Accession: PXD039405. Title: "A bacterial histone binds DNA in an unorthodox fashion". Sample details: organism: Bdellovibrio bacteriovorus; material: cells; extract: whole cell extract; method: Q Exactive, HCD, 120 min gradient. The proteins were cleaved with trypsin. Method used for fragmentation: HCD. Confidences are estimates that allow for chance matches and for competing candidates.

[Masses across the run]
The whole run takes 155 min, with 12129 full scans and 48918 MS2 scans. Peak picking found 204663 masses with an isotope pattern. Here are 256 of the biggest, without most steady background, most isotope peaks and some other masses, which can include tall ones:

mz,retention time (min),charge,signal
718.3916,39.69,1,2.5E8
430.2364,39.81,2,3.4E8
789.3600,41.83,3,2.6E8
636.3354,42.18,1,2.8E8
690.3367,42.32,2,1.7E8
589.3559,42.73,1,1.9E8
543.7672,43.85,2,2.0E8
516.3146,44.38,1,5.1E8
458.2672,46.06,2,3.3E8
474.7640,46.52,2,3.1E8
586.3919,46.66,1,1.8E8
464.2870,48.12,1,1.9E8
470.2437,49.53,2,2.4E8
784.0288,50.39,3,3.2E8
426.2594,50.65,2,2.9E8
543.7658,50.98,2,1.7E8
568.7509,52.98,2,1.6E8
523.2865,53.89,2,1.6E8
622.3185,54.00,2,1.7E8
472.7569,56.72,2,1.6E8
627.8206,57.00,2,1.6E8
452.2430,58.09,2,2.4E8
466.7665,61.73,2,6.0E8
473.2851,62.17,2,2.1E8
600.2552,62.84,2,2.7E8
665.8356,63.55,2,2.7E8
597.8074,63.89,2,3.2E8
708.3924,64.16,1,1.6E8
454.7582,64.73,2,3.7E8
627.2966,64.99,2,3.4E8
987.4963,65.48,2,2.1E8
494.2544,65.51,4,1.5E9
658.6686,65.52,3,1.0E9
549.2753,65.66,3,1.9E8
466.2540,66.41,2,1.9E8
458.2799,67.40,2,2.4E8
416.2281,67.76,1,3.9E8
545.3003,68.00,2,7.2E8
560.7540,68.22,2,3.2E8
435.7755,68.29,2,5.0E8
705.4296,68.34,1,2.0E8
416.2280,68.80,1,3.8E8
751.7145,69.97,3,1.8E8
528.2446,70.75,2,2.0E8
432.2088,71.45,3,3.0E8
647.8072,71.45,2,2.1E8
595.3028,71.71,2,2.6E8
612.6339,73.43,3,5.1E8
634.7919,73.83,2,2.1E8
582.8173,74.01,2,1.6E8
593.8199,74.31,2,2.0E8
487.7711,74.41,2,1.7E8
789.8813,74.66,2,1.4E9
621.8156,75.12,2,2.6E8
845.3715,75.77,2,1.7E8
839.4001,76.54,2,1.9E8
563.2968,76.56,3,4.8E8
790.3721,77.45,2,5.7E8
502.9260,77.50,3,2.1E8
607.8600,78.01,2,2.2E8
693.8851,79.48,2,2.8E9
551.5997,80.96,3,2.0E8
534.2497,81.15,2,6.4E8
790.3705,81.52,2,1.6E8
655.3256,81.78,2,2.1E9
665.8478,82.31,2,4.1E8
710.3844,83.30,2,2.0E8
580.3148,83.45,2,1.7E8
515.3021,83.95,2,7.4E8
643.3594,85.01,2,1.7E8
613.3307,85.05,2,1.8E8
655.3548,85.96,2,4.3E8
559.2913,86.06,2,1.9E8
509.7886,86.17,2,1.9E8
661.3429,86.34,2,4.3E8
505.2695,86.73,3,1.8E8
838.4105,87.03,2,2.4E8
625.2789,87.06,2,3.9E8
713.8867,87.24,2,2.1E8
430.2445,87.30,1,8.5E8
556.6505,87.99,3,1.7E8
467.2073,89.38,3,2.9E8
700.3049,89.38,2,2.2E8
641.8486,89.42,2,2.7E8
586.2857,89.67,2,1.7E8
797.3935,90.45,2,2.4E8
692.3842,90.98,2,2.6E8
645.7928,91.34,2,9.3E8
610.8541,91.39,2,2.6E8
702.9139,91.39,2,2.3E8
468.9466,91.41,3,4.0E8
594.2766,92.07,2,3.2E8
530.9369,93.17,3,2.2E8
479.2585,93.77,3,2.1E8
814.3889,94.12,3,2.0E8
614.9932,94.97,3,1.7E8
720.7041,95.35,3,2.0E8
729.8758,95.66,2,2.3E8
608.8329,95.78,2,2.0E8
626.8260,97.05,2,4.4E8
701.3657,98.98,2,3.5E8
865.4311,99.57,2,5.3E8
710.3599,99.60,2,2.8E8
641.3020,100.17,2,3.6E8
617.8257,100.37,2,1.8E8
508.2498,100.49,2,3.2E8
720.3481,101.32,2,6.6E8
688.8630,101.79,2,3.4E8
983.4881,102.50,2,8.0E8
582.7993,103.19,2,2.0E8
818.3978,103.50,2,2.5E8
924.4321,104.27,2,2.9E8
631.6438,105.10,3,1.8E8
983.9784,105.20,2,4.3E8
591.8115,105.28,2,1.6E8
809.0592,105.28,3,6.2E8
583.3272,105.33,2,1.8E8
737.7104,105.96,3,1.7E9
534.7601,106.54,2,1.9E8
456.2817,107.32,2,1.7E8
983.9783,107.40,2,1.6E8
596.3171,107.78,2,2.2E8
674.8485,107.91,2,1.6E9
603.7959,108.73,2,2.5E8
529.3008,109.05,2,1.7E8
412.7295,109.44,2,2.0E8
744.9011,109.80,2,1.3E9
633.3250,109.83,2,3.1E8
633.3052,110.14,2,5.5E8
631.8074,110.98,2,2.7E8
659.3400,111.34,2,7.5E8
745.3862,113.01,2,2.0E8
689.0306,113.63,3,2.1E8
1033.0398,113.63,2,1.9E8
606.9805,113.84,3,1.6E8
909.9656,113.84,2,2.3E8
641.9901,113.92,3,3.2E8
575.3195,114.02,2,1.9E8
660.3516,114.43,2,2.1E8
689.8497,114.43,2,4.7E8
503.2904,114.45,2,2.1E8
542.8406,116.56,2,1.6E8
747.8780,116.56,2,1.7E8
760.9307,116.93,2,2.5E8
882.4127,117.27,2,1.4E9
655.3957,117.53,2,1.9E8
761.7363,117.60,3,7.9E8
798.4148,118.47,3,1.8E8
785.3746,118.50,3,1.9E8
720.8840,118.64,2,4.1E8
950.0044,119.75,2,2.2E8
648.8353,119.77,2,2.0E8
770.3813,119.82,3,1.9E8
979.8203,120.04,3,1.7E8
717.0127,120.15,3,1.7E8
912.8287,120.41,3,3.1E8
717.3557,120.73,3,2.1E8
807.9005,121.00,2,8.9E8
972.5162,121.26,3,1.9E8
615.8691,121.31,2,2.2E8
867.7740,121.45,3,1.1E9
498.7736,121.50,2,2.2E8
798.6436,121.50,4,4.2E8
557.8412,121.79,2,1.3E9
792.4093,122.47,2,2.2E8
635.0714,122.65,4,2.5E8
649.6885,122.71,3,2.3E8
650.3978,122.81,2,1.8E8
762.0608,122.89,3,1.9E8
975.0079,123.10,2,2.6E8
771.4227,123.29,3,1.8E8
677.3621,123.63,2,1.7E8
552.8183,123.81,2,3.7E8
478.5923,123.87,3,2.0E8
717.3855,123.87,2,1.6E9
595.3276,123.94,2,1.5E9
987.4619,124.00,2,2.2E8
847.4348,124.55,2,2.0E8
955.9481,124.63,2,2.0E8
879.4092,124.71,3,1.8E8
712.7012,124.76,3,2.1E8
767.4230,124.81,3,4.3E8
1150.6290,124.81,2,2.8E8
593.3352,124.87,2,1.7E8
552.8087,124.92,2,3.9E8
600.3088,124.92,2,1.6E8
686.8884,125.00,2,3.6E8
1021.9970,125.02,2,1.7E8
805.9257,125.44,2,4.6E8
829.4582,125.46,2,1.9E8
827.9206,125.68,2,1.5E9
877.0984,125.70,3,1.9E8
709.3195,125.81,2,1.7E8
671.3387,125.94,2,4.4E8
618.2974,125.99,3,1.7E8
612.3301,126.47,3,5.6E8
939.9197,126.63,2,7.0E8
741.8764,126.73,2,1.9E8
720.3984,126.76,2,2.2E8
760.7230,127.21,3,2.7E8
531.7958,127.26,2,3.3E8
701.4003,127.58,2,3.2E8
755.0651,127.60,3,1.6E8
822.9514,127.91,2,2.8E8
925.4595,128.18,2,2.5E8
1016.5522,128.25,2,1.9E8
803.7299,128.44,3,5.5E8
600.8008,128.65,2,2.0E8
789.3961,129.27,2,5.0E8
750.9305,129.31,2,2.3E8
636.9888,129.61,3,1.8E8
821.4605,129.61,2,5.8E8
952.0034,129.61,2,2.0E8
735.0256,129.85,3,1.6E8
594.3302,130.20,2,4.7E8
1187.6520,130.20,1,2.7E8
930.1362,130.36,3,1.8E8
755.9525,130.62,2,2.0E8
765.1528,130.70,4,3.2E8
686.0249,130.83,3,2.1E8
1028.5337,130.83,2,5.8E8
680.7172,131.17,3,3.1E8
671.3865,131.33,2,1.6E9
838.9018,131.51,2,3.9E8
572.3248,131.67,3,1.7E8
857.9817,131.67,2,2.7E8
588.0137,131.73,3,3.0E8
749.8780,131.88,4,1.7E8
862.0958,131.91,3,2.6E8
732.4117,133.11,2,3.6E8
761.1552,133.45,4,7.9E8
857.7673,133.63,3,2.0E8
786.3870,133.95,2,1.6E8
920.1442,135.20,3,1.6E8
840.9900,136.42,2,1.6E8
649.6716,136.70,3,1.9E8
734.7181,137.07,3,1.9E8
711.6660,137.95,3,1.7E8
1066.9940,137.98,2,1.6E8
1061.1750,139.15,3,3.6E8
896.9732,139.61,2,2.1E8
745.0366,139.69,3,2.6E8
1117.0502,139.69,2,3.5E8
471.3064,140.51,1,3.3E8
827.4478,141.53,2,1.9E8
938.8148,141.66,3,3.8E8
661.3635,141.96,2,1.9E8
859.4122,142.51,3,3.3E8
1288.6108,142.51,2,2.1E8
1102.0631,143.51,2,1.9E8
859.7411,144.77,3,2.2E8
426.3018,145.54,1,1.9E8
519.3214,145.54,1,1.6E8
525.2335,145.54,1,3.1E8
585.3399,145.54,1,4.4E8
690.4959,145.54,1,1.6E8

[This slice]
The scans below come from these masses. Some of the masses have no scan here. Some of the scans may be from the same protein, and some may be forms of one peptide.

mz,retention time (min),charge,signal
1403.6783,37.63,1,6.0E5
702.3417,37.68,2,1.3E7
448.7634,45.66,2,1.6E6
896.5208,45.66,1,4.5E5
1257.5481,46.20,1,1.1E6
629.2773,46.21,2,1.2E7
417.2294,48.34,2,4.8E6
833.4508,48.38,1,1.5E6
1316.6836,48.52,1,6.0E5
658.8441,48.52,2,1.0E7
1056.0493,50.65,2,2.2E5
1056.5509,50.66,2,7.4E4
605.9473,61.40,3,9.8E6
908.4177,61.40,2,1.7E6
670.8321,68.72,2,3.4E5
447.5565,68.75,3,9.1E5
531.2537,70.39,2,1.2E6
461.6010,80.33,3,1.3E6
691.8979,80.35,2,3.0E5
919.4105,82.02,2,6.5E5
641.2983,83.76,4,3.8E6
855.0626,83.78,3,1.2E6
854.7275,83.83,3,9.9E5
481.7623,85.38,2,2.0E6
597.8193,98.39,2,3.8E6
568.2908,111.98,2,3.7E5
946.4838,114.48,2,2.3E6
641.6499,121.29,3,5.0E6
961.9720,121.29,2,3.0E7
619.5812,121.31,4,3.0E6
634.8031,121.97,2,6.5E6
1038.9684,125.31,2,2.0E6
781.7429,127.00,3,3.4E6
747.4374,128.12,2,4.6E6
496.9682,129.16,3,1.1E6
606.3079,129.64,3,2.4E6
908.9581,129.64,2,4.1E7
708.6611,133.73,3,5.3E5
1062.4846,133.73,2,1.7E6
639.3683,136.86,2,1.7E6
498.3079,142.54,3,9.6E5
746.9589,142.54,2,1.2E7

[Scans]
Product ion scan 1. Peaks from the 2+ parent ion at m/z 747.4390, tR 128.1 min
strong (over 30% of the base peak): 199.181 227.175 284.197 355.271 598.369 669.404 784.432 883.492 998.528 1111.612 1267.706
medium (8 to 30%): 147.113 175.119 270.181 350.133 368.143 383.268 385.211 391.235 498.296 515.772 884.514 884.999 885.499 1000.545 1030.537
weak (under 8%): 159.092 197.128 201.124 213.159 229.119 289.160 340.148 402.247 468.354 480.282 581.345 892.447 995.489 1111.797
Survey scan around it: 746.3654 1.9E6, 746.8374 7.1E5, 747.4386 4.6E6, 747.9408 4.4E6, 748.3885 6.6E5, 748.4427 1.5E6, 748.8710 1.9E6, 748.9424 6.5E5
Peptide candidates:
- LLGVLDVDAPVLNR (very strong)
Protein: GAF domain-containing protein (Bd3517, Q6MHM4)
Annotation:
y(6) 669.404
y(10) 1111.612
y(9) 998.528
y(7) 784.432
b(3) 284.197
a(2) 199.181
b(2) 227.175
y(12) 1267.706
y(5) 598.369
a(4) 355.271
int. LGV 270.181
b(4) 383.268
int. GVLD 385.211
y(1) 175.119
int. LD 229.119
y(2) 289.160
int. LD-CO 201.124
y(3) 402.247
int. PV 197.128
y(5)-NH3 581.345
int. VL 213.159

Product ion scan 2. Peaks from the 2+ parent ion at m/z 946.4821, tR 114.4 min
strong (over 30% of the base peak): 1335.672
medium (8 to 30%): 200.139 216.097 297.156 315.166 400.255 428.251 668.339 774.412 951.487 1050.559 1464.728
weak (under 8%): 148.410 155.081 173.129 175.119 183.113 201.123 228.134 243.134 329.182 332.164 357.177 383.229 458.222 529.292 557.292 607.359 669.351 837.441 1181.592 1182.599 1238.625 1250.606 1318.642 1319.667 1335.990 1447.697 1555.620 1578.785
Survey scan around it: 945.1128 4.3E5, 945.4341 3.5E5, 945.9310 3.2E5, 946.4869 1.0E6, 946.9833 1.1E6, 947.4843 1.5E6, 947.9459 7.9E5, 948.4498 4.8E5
Peptide candidates:
- VTNIEPGMVNTEFSVVR (very strong)
Protein: Oxidoreductase (Bd1317, Q6MNE1)
Annotation:
y(12) 1335.672
b(3) 315.166
y(12)^2+ 668.339
y(13) 1464.728
b(3)-H2O 297.156
a(4) 400.255
int. NI-CO 200.139
y(8) 951.487
y(9) 1050.559
b(4) 428.251
int. TN 216.097
int. TNIE 458.222
int. NIE 357.177
int. NI 228.134
int. TNI 329.182
y(11) 1238.625
b(2) 201.123
b(5) 557.292
y(5) 607.359
y(1) 175.119
int. IE 243.134
b(2)-H2O 183.113
y(7) 837.441
y(13)-NH3 1447.697
y(10) isotope 1182.599
a(2) 173.129
y(12)-NH3 1318.642
y(10) 1181.592
int. PG 155.081

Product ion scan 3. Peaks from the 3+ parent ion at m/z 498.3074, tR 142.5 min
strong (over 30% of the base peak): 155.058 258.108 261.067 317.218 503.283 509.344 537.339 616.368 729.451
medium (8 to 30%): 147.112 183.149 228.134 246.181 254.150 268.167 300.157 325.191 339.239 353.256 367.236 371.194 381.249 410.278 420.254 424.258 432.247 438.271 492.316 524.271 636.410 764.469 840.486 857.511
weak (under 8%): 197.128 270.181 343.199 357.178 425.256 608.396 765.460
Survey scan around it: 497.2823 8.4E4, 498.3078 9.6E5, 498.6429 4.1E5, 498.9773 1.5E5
Peptide candidates:
- VGPLGLVQLLADAVK (very strong)
Protein: NADH-quinone oxidoreductase subunit H (nuoH, Q6MGN3)
Annotation:
y(6) 616.368
y(7) 729.451
y(5) 503.283
b(6) 537.339
a(6) 509.344
int. ADA 258.108
y(3) 317.218
y(8)-NH3 840.486
b(7) 636.410
y(4) 432.247
y(1) 147.112
y(8) 857.511
int. LADA 371.194
int. PLGL 381.249
int. GPL 268.167
int. LAD 300.157
y(2) 246.181
b(5) 424.258
a(4) 339.239
y(8)-H2O^2+ 420.254
int. VQ 228.134
b(8) 764.469
b(3) 254.150
b(4) 367.236
int. ADAV 357.178
int. GLV 270.181

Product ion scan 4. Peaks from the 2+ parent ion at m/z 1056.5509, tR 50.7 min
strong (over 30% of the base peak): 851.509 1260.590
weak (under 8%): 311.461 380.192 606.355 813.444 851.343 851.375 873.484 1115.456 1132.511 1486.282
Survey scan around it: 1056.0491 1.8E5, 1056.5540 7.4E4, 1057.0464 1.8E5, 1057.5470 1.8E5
Peptide candidates: none found

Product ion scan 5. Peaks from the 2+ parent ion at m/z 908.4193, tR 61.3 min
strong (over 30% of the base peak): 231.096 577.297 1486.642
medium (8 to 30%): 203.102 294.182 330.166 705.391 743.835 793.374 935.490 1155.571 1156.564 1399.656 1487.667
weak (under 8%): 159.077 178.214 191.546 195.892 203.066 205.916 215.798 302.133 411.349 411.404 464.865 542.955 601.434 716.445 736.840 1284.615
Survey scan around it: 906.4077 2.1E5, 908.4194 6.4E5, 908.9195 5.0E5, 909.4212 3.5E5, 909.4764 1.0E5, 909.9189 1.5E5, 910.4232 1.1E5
Peptide candidates:
- TEVSDEGYTEKPGEFK (very strong)
Protein: Uncharacterized protein (Bd0149, Q6MRD8)
Annotation:
b(2) 231.096
y(5) 577.297
y(6) 705.391
a(2) 203.102
y(8) 935.490
y(2) 294.182
b(3) 330.166
y(14)^2+ 793.374
y(12) 1399.656
y(13)^2+ 743.835
y(10) 1155.571
y(11) 1284.615
int. VSD 302.133
int. SD 203.066

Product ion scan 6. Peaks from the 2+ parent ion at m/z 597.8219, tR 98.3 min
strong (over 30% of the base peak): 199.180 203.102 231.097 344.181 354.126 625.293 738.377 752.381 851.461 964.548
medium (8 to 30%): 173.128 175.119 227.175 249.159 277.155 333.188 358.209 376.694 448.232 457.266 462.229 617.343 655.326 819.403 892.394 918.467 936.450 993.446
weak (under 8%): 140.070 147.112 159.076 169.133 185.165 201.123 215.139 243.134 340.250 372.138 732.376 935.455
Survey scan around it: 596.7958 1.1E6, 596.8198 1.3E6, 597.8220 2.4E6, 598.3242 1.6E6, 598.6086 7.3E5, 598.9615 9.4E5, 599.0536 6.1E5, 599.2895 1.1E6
Peptide candidates:
- TELLLYEASR (very strong)
Protein: Thymidylate kinase (tmk, Q6MP28)
Annotation:
b(2) 231.097
y(6) 738.377
y(5) 625.293
y(7) 851.461
b(3) 344.181
a(2) 203.102
y(8) 964.548
int. LL-CO 199.180
int. LL 227.175
int. LY-CO 249.159
y(1) 175.119
y(3) 333.188
y(4) 462.229
int. LY 277.155
b(4) 457.266
int. EL 243.134
int. AS 159.076
int. EL-CO 215.139

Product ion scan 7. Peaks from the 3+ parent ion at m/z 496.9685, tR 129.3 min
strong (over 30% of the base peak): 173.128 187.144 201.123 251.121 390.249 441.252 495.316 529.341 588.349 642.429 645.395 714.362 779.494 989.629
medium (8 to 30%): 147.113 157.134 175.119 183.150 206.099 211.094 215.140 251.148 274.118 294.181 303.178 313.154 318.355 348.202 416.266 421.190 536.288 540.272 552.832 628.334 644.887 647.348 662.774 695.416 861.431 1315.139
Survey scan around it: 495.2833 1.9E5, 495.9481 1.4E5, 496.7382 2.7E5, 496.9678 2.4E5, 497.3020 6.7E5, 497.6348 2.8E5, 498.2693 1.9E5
Peptide candidates:
- VTLADPLHLILGAR (very strong)
Protein: Hydroxamate siderophore receptor FhuE (fhuE, P16869, Escherichia coli)
Annotation:
y(6) 642.429
y(9)^2+ 495.316
y(5) 529.341
y(7) 779.494
y(9) 989.629
y(7)^2+ 390.249
int. TL-CO 187.144
a(2) 173.128
y(11)^2+ 588.349
b(2) 201.123
y(12)^2+ 644.887
y(1) 175.119
int. PLH 348.202
y(10)^2+ 552.832
y(13)^2+ 695.416
y(4) 416.266
int. TL 215.140
y(3) 303.178
int. LH 251.148

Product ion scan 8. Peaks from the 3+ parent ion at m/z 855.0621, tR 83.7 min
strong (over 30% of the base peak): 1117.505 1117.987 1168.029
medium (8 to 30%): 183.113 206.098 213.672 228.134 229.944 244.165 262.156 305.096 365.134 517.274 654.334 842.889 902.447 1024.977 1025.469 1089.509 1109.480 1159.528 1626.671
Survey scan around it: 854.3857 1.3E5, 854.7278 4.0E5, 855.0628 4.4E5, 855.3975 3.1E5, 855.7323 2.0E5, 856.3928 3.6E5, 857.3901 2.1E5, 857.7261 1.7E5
Peptide candidates:
- GAVTGETEDRIESEADTFHENVR at M+1 (weak)
Protein: Thymidylate kinase (tmk, Q6MP28), if the peptide is right
Annotation:
y(19)^2+ 1117.505
y(20)^2+ 1168.029
y(5) 654.334
b(3) 228.134
y(7) 902.447
y(4) 517.274

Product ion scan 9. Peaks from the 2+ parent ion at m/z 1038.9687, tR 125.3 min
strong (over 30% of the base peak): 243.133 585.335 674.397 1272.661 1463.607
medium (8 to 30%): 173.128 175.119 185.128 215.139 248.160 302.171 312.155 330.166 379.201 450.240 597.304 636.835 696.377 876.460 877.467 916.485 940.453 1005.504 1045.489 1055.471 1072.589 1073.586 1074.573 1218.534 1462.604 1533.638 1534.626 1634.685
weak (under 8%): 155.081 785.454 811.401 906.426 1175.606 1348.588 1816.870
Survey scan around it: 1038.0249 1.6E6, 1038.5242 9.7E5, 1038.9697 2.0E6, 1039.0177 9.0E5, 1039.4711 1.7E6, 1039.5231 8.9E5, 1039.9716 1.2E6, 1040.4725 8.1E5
Peptide candidates:
- LESLTADEYDEDVFAMTK (very strong)
Protein: Uncharacterized protein (Bd2490, Q6MKB5)
Annotation:
b(2) 243.133
y(12) isotope 1463.607
b(3)-H2O 312.155
y(12) 1462.604
b(3) 330.166
y(5) 597.304
y(14) 1634.685
a(2) 215.139
y(10) 1218.534
y(13) 1533.638
y(4) 450.240
y(9) 1055.471
y(8) 940.453
y(3) 379.201
y(2) 248.160
a(3) 302.171
y(6) 696.377
y(7) 811.401

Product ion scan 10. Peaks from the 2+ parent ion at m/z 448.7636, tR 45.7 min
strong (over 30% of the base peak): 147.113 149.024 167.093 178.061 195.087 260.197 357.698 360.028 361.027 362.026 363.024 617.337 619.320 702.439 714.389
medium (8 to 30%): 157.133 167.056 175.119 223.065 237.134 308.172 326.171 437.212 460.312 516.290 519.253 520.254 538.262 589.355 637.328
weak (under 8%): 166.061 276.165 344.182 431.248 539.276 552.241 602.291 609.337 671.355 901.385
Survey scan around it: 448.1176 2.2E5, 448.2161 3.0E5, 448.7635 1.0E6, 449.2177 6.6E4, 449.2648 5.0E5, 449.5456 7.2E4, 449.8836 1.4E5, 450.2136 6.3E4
Peptide candidates:
- GHLETVIK (very strong)
Protein: Copper-sensing transcriptional repressor CsoR (Bd2018, Q6MLJ1)
Annotation:
b(2) 195.087
y(6) 702.439
y(1) 147.113
b(6)-H2O 619.320
a(2) 167.093
y(2) 260.197
b(6) 637.328
b(5) 538.262
b(5)-H2O 520.254
b(3) 308.172
int. LET-H2O 326.171
y(5) 589.355
y(4) 460.312
b(4) 437.212
int. LET 344.182
a(6) 609.337

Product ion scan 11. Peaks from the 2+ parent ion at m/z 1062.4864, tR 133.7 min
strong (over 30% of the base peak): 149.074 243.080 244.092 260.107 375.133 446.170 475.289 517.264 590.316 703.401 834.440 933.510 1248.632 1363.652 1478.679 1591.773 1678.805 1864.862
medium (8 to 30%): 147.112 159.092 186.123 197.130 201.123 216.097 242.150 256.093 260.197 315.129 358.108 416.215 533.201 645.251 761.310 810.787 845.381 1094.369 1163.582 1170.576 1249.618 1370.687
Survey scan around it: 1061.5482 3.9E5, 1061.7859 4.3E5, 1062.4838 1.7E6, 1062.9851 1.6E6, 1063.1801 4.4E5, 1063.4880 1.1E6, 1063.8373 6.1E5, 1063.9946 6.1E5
Peptide candidates:
- MQDASLDDWEVMIDTNIK (very strong)
Protein: Oxidoreductase (Bd1317, Q6MNE1)
Annotation:
y(7) 834.440
y(12) 1478.679
b(3) 375.133
y(5) 590.316
y(8) 933.510
b(2) 260.107
y(4) 475.289
b(4) 446.170
y(10) 1248.632
y(6) 703.401
y(13) 1591.773
y(11) 1363.652
y(14) 1678.805
y(16) 1864.862
b(2)-NH3 243.080
int. QD 244.092
b(3)-NH3 358.108
y(2) 260.197
int. QDA 315.129
y(1) 147.112
b(7) 761.310
immonium W 159.092
int. TN 216.097
b(5) 533.201
int. SL 201.123

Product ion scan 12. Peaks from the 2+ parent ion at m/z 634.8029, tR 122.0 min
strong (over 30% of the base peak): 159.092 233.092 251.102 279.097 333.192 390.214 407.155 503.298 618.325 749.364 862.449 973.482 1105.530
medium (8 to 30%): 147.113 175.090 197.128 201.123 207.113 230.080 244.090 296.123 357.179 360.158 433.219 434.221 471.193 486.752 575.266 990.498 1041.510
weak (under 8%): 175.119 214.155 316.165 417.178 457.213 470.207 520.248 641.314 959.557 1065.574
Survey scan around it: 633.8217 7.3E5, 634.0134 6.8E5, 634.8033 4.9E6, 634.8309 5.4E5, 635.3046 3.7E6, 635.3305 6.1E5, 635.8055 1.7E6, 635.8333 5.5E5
Peptide candidates:
- YDQLMDLGWK (very strong)
Protein: NADH-quinone oxidoreductase subunit H (nuoH, Q6MGN3)
Annotation:
y(6) 749.364
y(4) 503.298
y(3) 390.214
y(7) 862.449
y(5) 618.325
a(2) 251.102
b(3) 407.155
b(2) 279.097
y(8)-NH3 973.482
y(2) 333.192
immonium W 159.092
y(9) 1105.530
y(1) 147.113
y(8) 990.498
y(8)-H2O^2+ 486.752
int. DQL 357.179
int. LMD 360.158
int. MDLG 417.178
y(2)-NH3 316.165

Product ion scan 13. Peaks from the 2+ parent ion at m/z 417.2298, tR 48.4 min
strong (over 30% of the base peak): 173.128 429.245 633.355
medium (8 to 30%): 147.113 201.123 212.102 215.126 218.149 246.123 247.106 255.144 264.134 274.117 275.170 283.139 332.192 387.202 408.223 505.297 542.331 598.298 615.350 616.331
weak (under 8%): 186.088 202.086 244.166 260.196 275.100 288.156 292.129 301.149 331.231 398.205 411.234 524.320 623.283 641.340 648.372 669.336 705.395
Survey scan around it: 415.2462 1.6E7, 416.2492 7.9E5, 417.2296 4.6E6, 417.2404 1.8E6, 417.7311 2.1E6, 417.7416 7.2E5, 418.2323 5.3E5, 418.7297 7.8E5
Peptide candidates:
- QYLPGGAK (very strong)
Protein: Uncharacterized protein (Bd0149, Q6MRD8)
Annotation:
y(5) 429.245
precursor-H2O^2+ 408.223
y(4) 332.192
b(2)-H2O 274.117
y(1) 147.113
int. PGGA 283.139
y(6) 542.331
b(3)-H2O 387.202
y(5)^2+ 215.126
y(2) 218.149
y(2)-NH3 201.123
b(6)-H2O 598.298
a(2) 264.134
int. PGG 212.102
y(3) 275.170
b(2) 292.129
y(7) 705.395
b(2)-NH3 275.100
int. GGA 186.088
b(7)-H2O 669.336

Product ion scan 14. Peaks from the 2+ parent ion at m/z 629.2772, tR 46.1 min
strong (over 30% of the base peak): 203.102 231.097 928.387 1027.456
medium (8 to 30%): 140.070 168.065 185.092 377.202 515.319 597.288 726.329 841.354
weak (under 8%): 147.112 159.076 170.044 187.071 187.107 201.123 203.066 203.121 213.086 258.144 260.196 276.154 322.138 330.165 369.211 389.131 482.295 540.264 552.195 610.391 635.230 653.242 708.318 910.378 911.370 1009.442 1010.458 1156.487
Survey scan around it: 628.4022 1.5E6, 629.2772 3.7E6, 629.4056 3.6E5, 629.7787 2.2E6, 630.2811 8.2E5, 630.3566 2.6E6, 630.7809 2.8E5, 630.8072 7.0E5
Relative to scan 5, the neutral mass is about 558.28 Da lighter. Recurring here: that scan's b(2) and b(3). Shifted by that mass: that scan's y(6) to 147.112 (y(1) here), y(8) to 377.202 (y(3) here), y(10) to 597.288 (y(5) here), y(11) to 726.329 (y(6) here), y(12) to 841.354 (y(7) here).
Peptide candidates:
- TEVSDEGYTEK (very strong)
Protein: Uncharacterized protein (Bd0149, Q6MRD8)
Annotation:
b(2) 231.097
a(2) 203.102
y(8) 928.387
y(9) 1027.456
y(3) 377.202
y(7) 841.354
y(6) 726.329
y(5) 597.288
y(1) 147.112
y(6)-H2O 708.318
y(4) 540.264
int. VS 187.107
b(2)-H2O 213.086
y(8)-H2O 910.378
y(2)-H2O 258.144
y(9)-H2O 1009.442
b(3) 330.165
y(2) 276.154
int. EG 187.071
int. SDEG 389.131
y(10) 1156.487
int. SD 203.066
int. EG-CO 159.076
int. GYT 322.138

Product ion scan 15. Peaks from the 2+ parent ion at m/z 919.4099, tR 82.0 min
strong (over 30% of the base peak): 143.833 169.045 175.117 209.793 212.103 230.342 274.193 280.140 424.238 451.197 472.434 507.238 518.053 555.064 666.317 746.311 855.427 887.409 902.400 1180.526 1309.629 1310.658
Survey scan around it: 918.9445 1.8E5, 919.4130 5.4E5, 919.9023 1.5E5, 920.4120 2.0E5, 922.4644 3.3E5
Peptide candidates: no peptide assigned

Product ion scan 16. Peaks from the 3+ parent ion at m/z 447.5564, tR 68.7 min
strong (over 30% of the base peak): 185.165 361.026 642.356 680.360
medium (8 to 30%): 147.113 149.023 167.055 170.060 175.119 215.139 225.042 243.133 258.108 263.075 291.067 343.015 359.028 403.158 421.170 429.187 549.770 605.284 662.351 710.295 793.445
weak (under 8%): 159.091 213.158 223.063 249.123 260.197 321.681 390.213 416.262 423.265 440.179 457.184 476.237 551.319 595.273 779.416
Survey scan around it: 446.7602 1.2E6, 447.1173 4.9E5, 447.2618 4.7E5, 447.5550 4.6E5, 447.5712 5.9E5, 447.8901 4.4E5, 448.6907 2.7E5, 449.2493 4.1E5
Peptide candidates:
- LEFGDHPEIQR (very strong)
Protein: Uncharacterized protein (Bd2490, Q6MKB5)
Annotation:
y(5) 642.356
a(2) 215.139
y(9)^2+ 549.770
y(1) 175.119
b(2) 243.133
y(10)-H2O^2+ 605.284
y(8)^2+ 476.237
y(6)^2+ 390.213
int. FGDH 457.184
y(6) 779.416
y(3) 416.262
y(5)^2+ 321.681

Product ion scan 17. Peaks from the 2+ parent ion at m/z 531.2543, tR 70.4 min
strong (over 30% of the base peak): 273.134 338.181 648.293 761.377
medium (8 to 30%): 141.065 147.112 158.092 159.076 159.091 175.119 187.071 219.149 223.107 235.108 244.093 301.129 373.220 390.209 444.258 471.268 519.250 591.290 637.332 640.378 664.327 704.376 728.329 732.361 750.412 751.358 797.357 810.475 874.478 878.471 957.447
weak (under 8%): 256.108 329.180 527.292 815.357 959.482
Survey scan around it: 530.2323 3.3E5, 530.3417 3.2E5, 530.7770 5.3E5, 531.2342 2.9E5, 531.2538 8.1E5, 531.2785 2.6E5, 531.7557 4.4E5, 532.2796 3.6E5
Peptide candidates:
- NWLEESQR (very strong)
Protein: Divalent cation tolerance protein (cutA, Q6MP83)
Annotation:
y(6) 761.377
a(2) 273.134
y(5) 648.293
immonium W 159.091
y(4) 519.250
y(1) 175.119
b(2) 301.129
y(1)-NH3 158.092
y(3) 390.209
Probable second peptide in the scan: GEGLLM(ox)APTR, charge 2, m/z 530.78; its peaks: b(2) 187.071, b(3) 244.093, y(3) 373.220, y(4) 444.258, y(5) 591.290, y(6) 704.376, y(8) 874.478

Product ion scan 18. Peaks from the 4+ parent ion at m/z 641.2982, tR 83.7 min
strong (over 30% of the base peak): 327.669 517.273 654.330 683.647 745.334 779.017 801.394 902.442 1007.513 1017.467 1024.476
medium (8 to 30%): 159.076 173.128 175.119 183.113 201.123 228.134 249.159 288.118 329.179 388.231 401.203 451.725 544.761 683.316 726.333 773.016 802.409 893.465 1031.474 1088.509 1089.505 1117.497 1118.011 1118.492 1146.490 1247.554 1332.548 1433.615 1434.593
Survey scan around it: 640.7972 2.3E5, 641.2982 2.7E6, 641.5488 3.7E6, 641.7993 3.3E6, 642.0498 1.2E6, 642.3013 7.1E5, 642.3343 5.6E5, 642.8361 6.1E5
Peptide candidates:
- GAVTGETEDRIESEADTFHENVR (very strong)
Protein: Thymidylate kinase (tmk, Q6MP28)
Annotation:
b(8) 745.334
y(20)^3+ 779.017
y(5) 654.330
y(5)^2+ 327.669
y(4) 517.273
y(7) 902.442
y(6) 801.394
y(8) 1017.467
y(17)^3+ isotope 683.647
y(17)^2+ 1024.476
int. VT 201.123
y(7)^2+ 451.725
b(3) 228.134
y(3) 388.231
int. VT-H2O 183.113
int. TG 159.076
y(1) 175.119
y(9) isotope 1089.505
y(12) 1433.615
y(17)^3+ 683.316
int. VT-CO 173.128
y(6)^2+ 401.203
y(9) 1088.509
int. TGE 288.118
b(4) 329.179
y(9)^2+ 544.761
y(19)^2+ 1117.497
y(18)^3+ 726.333

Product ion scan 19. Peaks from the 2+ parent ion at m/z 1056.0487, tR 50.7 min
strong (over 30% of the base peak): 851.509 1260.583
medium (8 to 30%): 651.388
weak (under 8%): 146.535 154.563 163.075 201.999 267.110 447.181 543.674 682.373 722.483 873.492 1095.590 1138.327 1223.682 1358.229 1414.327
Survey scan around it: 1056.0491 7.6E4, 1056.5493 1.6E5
Peptide candidates: none found

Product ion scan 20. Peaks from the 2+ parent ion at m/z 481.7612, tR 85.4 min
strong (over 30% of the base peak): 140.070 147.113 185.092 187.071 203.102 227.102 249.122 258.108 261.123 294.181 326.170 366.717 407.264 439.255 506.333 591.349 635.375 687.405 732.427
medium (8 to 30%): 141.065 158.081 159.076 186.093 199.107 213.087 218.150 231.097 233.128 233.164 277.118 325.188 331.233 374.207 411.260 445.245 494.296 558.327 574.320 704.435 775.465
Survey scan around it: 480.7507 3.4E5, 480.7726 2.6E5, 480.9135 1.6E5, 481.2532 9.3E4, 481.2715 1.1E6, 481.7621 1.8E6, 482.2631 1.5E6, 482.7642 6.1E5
Peptide candidates:
- ETPEVLFK (very strong)
Protein: Thymidylate kinase (tmk, Q6MP28)
Annotation:
y(6)^2+ 366.717
int. PEV 326.170
y(6) 732.427
y(2) 294.181
y(1) 147.113
y(5) 635.375
y(4) 506.333
int. PEVL 439.255
y(3) 407.264
a(2) 203.102
b(2)-H2O 213.087
b(2) 231.097
Probable second peptide in the scan: ADALPYLAK, charge 2, m/z 481.27; its peaks: b(2) 187.071, y(2) 218.150, b(3) 258.108, y(3) 331.233, y(4) 494.296, y(5) 591.349, y(6) 704.435, y(7) 775.465

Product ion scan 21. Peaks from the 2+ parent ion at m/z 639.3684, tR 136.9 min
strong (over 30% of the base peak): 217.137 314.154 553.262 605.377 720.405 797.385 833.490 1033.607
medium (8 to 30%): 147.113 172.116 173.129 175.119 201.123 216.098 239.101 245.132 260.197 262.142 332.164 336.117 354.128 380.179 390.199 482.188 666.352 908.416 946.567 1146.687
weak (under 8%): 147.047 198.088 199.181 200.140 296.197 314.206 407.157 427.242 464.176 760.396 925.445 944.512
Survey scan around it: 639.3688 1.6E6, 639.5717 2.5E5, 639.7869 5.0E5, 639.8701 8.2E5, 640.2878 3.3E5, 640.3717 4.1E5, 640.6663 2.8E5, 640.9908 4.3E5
Peptide candidates:
- MLSLIDAFIVR (very strong)
Protein: Uncharacterized protein (Bd2490, Q6MKB5)
Annotation:
y(9) 1033.607
a(2) 217.137
y(6) 720.405
y(7) 833.490
y(5) 605.377
b(3)-H2O 314.154
b(2) 245.132
b(3) 332.164
y(8) 946.567
y(1) 175.119
int. LS-CO 173.129
int. LS 201.123
y(10) 1146.687
int. LSL-H2O 296.197
b(4)-H2O 427.242
int. LSL 314.206

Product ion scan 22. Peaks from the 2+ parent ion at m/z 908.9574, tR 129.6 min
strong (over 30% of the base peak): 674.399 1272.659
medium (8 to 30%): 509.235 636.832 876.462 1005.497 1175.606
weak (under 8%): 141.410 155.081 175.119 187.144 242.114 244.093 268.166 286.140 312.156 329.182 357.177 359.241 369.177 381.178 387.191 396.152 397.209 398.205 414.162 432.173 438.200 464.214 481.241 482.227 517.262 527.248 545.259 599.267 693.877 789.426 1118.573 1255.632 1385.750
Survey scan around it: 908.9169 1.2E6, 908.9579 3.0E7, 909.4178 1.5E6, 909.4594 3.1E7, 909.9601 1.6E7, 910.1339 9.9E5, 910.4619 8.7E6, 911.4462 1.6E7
Peptide candidates:
- GDASTLPGIESDPFAALR (very strong)
Protein: Uncharacterized protein (Bd0149, Q6MRD8)
Annotation:
y(12) 1272.659
y(6) 674.399
y(12)^2+ 636.832
y(9) 1005.497
y(11) 1175.606
y(8) 876.462
b(5)-H2O 414.162
b(6)-H2O 527.248
int. PGIESD 599.267
b(3) 244.093
y(13) 1385.750
b(6) 545.259
b(5) 432.173
y(1) 175.119
int. PGIE 397.209
y(7) 789.426
a(6) 517.262
y(12)-NH3 1255.632
int. LPG 268.166
int. PG 155.081
y(3) 359.241

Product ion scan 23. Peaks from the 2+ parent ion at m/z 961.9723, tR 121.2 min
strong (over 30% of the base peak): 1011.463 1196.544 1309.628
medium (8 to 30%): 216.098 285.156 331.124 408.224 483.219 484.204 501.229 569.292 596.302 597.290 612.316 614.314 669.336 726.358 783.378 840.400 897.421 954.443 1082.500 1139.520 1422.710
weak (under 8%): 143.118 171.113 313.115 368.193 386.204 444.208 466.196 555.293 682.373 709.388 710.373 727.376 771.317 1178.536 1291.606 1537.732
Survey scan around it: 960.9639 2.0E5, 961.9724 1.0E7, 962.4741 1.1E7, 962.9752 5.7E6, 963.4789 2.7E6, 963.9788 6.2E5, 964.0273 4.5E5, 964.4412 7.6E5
Peptide candidates:
- GLNTDILGGAGGGGGGGGFGGFK (very strong)
Protein: Uncharacterized protein (Bd0149, Q6MRD8)
Annotation:
y(16) 1196.544
y(17) 1309.628
y(13) 1011.463
y(15) 1139.520
b(5) 501.229
b(6) 614.314
y(12) 954.443
int. NT 216.098
y(14) 1082.500
b(6)-NH3 597.290
b(5)-H2O 483.219
y(11) 897.421
y(4) 408.224
b(6)-H2O 596.302
y(18) 1422.710
int. NTD 331.124
y(10) 840.400
y(9) 783.378
y(8) 726.358
b(3) 285.156
y(6) 612.316
b(5)-NH3 484.204
y(7) 669.336
y(5) 555.293
int. LNTD 444.208
b(4) 386.204
y(19) 1537.732
b(2) 171.113
b(7)-NH3 710.373
a(2) 143.118
int. NTD-H2O 313.115
b(7)-H2O 709.388
b(4)-H2O 368.193

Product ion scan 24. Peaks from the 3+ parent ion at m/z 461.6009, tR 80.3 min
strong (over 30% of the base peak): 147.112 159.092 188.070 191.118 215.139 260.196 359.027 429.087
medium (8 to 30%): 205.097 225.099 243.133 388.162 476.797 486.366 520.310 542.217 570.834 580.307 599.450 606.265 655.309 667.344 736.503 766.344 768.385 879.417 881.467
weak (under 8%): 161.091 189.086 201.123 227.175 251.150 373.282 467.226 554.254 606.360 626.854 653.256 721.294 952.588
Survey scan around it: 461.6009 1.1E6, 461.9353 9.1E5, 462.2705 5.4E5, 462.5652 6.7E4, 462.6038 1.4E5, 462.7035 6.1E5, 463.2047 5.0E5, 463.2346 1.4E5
Peptide candidates:
- LETSSEHILILK (very strong)
Protein: Divalent cation tolerance protein (cutA, Q6MP83)
Annotation:
a(2) 215.139
y(1) 147.112
y(2) 260.196
b(2) 243.133
y(10)^2+ 570.834
y(9)^2+ 520.310
y(4) 486.366
y(8)^2+ 476.797
y(5) 599.450
b(7)-H2O 766.344
b(8)-H2O 879.417
y(6) 736.503
int. IL 227.175
y(3) 373.282
y(11)-NH3^2+ 626.854
int. TS-CO 161.091
int. HI 251.150
y(8) 952.588
int. TS 189.086
int. SEHI 467.226

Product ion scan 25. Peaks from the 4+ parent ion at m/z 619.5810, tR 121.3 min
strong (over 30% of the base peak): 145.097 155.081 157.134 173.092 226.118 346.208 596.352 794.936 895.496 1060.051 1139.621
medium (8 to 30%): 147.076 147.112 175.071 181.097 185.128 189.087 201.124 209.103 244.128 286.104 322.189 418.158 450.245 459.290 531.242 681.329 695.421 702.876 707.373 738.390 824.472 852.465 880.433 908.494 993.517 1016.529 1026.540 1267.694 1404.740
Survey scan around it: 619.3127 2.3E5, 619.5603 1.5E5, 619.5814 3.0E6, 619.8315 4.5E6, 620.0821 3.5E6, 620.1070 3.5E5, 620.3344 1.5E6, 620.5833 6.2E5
Peptide candidates:
- ATALSSENILAHQLMAEVHLAQK (very strong)
Protein: Uncharacterized protein (Bd2490, Q6MKB5)
Annotation:
b(3)-H2O 226.118
b(2)-H2O 155.081
int. AL-CO 157.134
b(2) 173.092
a(2) 145.097
y(14)^2+ 794.936
y(8) 895.496
y(19)^2+ 1060.051
y(3) 346.208
y(5) 596.352
y(10) 1139.621
y(9) 1026.540
y(12)^2+ 702.876
int. AL 185.128
y(4) 459.290
y(13)^2+ 738.390
y(6) 695.421
y(7) 824.472
y(18)^2+ 1016.529
y(11) 1267.694
b(3) 244.128
y(16)^2+ 908.494
int. LAHQ 450.245
int. LS 201.124
int. SSEN 418.158
y(12) 1404.740
int. LAH 322.189
y(1) 147.112
int. AH 209.103
int. SS-CO 147.076
int. SS 175.071

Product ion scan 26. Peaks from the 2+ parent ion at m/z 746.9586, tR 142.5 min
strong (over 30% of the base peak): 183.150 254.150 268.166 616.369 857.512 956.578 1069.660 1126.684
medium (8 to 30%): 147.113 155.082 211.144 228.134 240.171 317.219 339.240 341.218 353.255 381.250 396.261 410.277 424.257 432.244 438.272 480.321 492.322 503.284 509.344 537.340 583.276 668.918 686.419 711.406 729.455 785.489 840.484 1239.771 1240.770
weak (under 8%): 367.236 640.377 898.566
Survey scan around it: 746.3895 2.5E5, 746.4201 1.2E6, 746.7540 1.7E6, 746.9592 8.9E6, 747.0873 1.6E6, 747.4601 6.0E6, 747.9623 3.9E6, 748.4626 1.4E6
Same neutral mass as scan 3, in a different charge state and at about the same time. Shared peaks include that scan's b(6), y(1), y(3), y(4), y(5), y(6), y(7) and y(8).
Peptide candidates:
- VGPLGLVQLLADAVK (very strong)
Protein: NADH-quinone oxidoreductase subunit H (nuoH, Q6MGN3)
Annotation:
y(11) 1126.684
y(9) 956.578
y(8) 857.512
int. PL-CO 183.150
b(3) 254.150
int. GPL 268.166
y(10) 1069.660
y(6) 616.369
y(7) 729.455
a(4) 339.240
y(5) 503.284
b(6) 537.340
a(6) 509.344
int. GP 155.082
y(13)^2+ 668.918
y(8)-NH3 840.484
y(4) 432.244
y(12) isotope 1240.770
y(12) 1239.771
a(5) 396.261
y(1) 147.113
int. PL 211.144
int. PLGL 381.250
b(5) 424.257
y(3) 317.219
int. LVQ 341.218
int. VQ 228.134
int. PLGLV 480.321
b(4) 367.236

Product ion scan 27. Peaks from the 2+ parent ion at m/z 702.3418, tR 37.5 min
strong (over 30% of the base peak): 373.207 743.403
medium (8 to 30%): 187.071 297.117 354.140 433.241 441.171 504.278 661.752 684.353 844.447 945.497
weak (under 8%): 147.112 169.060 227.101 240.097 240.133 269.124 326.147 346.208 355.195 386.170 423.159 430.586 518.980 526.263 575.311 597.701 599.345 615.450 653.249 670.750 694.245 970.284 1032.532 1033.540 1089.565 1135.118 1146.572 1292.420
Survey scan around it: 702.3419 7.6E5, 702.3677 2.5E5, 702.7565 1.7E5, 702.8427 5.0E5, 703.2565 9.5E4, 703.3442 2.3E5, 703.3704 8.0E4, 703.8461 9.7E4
Peptide candidates:
- EGAGGSTTPAAASGAAK (very strong)
Protein: Uncharacterized protein (Bd0149, Q6MRD8)
Annotation:
y(9) 743.403
y(10) 844.447
y(11) 945.497
b(5)-H2O 354.140
y(5) 433.241
y(6) 504.278
b(6)-H2O 441.171
b(2) 187.071
b(4)-H2O 297.117
y(4) 346.208
y(7) 575.311
y(14) 1146.572
y(12) isotope 1033.540
y(13) 1089.565
y(12) 1032.532
int. PAA 240.133
b(3)-H2O 240.097
y(1) 147.112
b(2)-H2O 169.060

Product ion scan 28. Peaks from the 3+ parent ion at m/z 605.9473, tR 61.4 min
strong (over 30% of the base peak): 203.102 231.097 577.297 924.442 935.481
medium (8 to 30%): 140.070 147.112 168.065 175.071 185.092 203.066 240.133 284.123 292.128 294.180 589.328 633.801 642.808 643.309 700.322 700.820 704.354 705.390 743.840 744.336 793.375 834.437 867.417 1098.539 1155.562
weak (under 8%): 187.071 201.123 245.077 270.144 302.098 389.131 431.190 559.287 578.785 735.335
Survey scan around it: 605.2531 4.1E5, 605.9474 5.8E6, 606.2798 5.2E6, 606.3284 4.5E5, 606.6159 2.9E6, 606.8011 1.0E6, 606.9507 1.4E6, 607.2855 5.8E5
Same neutral mass as scan 5, at another charge and at about the same time. The peaks in common include that scan's b(2), y(2), y(5), y(6), y(8), y(10), y(13)^2+ and y(14)^2+.
Peptide candidates:
- TEVSDEGYTEKPGEFK (very strong)
Protein: Uncharacterized protein (Bd0149, Q6MRD8)
Annotation:
a(2) 203.102
b(2) 231.097
y(5) 577.297
y(8) 935.481
y(13)^2+ isotope 744.336
y(2) 294.180
y(13)^2+ 743.840
y(10) 1155.562
y(6) 705.390
y(14)^2+ 793.375
int. SD 203.066
y(11)^2+ isotope 643.309
y(11)^2+ 642.808
y(7) 834.437
y(1) 147.112
int. PGE 284.123
y(12)^2+ isotope 700.820
y(11)-H2O^2+ 633.801
y(9) 1098.539
y(12)^2+ 700.322
int. SD-CO 175.071
int. DE 245.077
y(5)-H2O 559.287
int. PGEF 431.190
int. EG 187.071
int. DEG 302.098
int. SDEG 389.131

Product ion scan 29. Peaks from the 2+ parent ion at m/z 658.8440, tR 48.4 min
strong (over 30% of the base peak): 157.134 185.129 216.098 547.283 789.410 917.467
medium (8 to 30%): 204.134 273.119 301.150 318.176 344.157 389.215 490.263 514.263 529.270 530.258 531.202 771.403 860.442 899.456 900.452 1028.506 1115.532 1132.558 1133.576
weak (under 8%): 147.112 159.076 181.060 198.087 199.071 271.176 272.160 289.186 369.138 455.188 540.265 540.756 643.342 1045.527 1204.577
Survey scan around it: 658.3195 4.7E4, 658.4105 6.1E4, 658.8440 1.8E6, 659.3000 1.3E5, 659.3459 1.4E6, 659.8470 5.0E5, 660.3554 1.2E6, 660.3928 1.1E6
Peptide candidates:
- LASQGAELGTANGK (very strong)
Protein: Uncharacterized protein (Bd0149, Q6MRD8)
Annotation:
y(10) 917.467
y(6) 547.283
b(2) 185.129
y(8) 789.410
a(2) 157.134
int. SQ 216.098
y(9) 860.442
y(12) 1132.558
y(6)-NH3 530.258
y(3) 318.176
y(11)-NH3 1028.506
y(4) 389.215
y(11)-H2O^2+ 514.263
y(10)-NH3 900.452
y(2) 204.134
int. SQG 273.119
y(5) 490.263
y(6)-H2O 529.270
y(8)-H2O 771.403
y(3)-NH3 301.150
int. ASQG 344.157
y(12)-NH3 1115.532
y(10)-H2O 899.456
b(3) 272.160
int. AS 159.076
y(7)-NH3 643.342
y(11) 1045.527
y(1) 147.112
int. SQ-H2O 198.087

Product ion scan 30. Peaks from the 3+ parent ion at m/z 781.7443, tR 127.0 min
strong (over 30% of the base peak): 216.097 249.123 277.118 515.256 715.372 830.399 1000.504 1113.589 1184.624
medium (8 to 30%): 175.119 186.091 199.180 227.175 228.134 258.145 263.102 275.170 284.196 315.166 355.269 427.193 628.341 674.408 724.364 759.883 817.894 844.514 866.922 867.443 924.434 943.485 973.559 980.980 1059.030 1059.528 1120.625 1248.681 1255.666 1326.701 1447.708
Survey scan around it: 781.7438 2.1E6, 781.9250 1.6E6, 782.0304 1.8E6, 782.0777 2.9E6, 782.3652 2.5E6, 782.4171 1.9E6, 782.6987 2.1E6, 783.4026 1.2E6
Compared with scan 1, the neutral mass is about 849.35 Da heavier. Shared peaks include scan 1's b(2) and b(3). Moved by the same mass: scan 1's y(5) to 1447.708 (y(12) here).
Peptide candidates:
- LLGVLDVDAPVLNRFDSEDQK (strong)
Protein: GAF domain-containing protein (Bd3517, Q6MHM4)
Annotation:
a(2) 199.180
b(3) 284.196
b(2) 227.175
y(16)^2+ 924.434
y(13)^2+ 759.883
y(17)^2+ 980.980
y(19)^2+ isotope 1059.528
y(2)-NH3 258.145
y(12) 1447.708
y(12)^2+ 724.364
y(2) 275.170
y(19)^2+ 1059.030
y(15)^2+ 866.922
Probable second peptide in the scan: TNVQFEAVATLLEK, charge 2, m/z 781.93; its peaks: b(2) 216.097, b(3) 315.166, y(6) 674.408, y(8) 844.514, y(9) 973.559, y(10) 1120.625, y(11) 1248.681

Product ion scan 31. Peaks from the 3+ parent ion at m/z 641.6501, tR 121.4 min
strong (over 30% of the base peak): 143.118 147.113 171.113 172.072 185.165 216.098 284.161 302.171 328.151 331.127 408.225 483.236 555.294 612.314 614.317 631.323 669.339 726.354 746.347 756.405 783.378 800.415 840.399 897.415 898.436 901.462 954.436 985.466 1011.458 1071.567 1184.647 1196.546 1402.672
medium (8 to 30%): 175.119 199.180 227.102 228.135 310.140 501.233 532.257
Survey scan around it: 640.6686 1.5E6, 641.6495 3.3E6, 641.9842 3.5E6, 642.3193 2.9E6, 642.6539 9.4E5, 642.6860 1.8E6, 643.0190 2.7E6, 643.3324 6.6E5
Same neutral mass as scan 23, in a different charge state and at about the same time. Recurring here: that scan's y(7), y(8), y(9), y(10), y(11), y(12), y(13) and y(16).
Peptide candidates:
- GLNTDILGGAGGGGGGGGFGGFK (very strong)
Protein: Uncharacterized protein (Bd0149, Q6MRD8)
Annotation:
y(10) 840.399
y(8) 726.354
y(9) 783.378
y(13) 1011.458
y(7) 669.339
y(11) 897.415
a(2) 143.118
y(6) 612.314
y(4) 408.225
y(12) 954.436
y(1) 147.113
int. NT 216.098
b(6) 614.317
b(2) 171.113
int. NTD 331.127
int. GGG 172.072
y(5) 555.294
y(16) 1196.546
b(5) 501.233
int. LN 228.135

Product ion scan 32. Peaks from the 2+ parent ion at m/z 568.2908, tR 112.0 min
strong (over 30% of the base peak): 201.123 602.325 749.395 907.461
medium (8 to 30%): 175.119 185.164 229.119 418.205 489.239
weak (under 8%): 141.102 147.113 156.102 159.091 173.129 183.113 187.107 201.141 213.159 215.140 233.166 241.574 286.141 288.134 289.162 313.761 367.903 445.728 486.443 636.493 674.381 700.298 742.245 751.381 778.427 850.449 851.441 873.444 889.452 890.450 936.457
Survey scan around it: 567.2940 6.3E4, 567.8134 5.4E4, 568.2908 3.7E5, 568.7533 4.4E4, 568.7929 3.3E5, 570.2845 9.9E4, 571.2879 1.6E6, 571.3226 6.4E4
Peptide candidates:
- DIGTFLAENR (very strong)
Protein: 3-oxoacyl-(Acyl-carrier-protein) synthase III (fabH, Q6MR21)
Annotation:
a(2) 201.123
y(8) 907.461
y(6) 749.395
y(5) 602.325
y(4) 489.239
y(1) 175.119
b(2) 229.119
y(3) 418.205
y(8)-NH3 890.450
y(8)-H2O 889.452
y(7) 850.449
y(2) 289.162
y(8)-NH3^2+ 445.728
b(3) 286.141

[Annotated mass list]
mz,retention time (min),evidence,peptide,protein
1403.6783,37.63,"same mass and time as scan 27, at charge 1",EGAGGSTTPAAASGAAK,Uncharacterized protein (Q6MRD8)
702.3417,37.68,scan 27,EGAGGSTTPAAASGAAK,Uncharacterized protein (Q6MRD8)
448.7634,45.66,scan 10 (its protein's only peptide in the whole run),GHLETVIK,Copper-sensing transcriptional repressor CsoR (Q6MLJ1) (rests on one peptide)
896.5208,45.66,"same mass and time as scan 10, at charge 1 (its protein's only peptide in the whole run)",GHLETVIK,Copper-sensing transcriptional repressor CsoR (Q6MLJ1) (rests on one peptide)
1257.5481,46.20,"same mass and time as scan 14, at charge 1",TEVSDEGYTEK,Uncharacterized protein (Q6MRD8)
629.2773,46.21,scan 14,TEVSDEGYTEK,Uncharacterized protein (Q6MRD8)
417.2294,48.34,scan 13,QYLPGGAK,Uncharacterized protein (Q6MRD8)
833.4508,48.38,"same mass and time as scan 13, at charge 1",QYLPGGAK,Uncharacterized protein (Q6MRD8)
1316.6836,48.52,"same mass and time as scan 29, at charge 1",LASQGAELGTANGK,Uncharacterized protein (Q6MRD8)
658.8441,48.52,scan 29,LASQGAELGTANGK,Uncharacterized protein (Q6MRD8)
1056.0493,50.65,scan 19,no label,-
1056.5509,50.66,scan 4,no label,-
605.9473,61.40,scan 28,TEVSDEGYTEKPGEFK,Uncharacterized protein (Q6MRD8)
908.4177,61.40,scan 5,TEVSDEGYTEKPGEFK,Uncharacterized protein (Q6MRD8)
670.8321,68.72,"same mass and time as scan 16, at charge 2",LEFGDHPEIQR,Uncharacterized protein (Q6MKB5)
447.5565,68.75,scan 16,LEFGDHPEIQR,Uncharacterized protein (Q6MKB5)
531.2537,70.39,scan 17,NWLEESQR,cutA
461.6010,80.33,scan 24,LETSSEHILILK,cutA
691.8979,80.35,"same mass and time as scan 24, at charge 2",LETSSEHILILK,cutA
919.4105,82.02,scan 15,no label,-
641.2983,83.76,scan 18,GAVTGETEDRIESEADTFHENVR,tmk
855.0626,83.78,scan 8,GAVTGETEDRIESEADTFHENVR at M+1 (uncertain),"tmk, if the peptide is right"
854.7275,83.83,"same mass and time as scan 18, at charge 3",GAVTGETEDRIESEADTFHENVR,tmk
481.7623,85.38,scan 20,ETPEVLFK,tmk
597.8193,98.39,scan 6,TELLLYEASR,tmk
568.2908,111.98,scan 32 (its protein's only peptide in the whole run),DIGTFLAENR,fabH (rests on one peptide)
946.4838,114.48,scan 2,VTNIEPGMVNTEFSVVR,Oxidoreductase (Q6MNE1)
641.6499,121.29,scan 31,GLNTDILGGAGGGGGGGGFGGFK,Uncharacterized protein (Q6MRD8)
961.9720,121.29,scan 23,GLNTDILGGAGGGGGGGGFGGFK,Uncharacterized protein (Q6MRD8)
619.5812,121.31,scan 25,ATALSSENILAHQLMAEVHLAQK,Uncharacterized protein (Q6MKB5)
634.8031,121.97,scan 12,YDQLMDLGWK,nuoH
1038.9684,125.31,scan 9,LESLTADEYDEDVFAMTK,Uncharacterized protein (Q6MKB5)
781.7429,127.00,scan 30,LLGVLDVDAPVLNRFDSEDQK,GAF domain-containing protein (Q6MHM4)
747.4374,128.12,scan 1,LLGVLDVDAPVLNR,GAF domain-containing protein (Q6MHM4)
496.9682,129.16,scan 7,VTLADPLHLILGAR,fhuE
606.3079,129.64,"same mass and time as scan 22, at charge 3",GDASTLPGIESDPFAALR,Uncharacterized protein (Q6MRD8)
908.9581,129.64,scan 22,GDASTLPGIESDPFAALR,Uncharacterized protein (Q6MRD8)
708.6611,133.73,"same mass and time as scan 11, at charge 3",MQDASLDDWEVMIDTNIK,Oxidoreductase (Q6MNE1)
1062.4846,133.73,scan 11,MQDASLDDWEVMIDTNIK,Oxidoreductase (Q6MNE1)
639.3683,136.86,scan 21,MLSLIDAFIVR,Uncharacterized protein (Q6MKB5)
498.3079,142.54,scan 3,VGPLGLVQLLADAVK,nuoH
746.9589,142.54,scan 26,VGPLGLVQLLADAVK,nuoH

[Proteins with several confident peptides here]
- Scans 1 and 30: 2 peptides of GAF domain-containing protein (Bd3517, Q6MHM4). These scans cover residues 125-145 of its 165 residues.
- Scans 2 and 11: 2 peptides of Oxidoreductase (Bd1317, Q6MNE1). These scans cover residues 99-116 and 180-196 of its 255 residues.
- Scans 3, 12 and 26: 2 peptides of NADH-quinone oxidoreductase subunit H (nuoH, Q6MGN3). These scans cover residues 51-65 and 354-363 of its 385 residues.
- Scans 5, 13, 14, 22, 23, 27, 28, 29 and 31: 7 peptides of Uncharacterized protein (Bd0149, Q6MRD8). These scans cover residues 25-41, 45-60, 330-361, 407-429 and 437-444 of its 486 residues.
- Scans 6, 18 and 20: 3 peptides of Thymidylate kinase (tmk, Q6MP28). These scans cover residues 67-76, 152-174 and 195-202 of its 214 residues. Scan 8 may belong here too.
- Scans 9, 16, 21 and 25: 4 peptides of Uncharacterized protein (Bd2490, Q6MKB5). These scans cover residues 82-104, 133-150, 190-200 and 215-225 of its 275 residues.
- Scans 17 and 24: 2 peptides of Divalent cation tolerance protein (cutA, Q6MP83). These scans cover residues 46-57 and 97-104 of its 104 residues.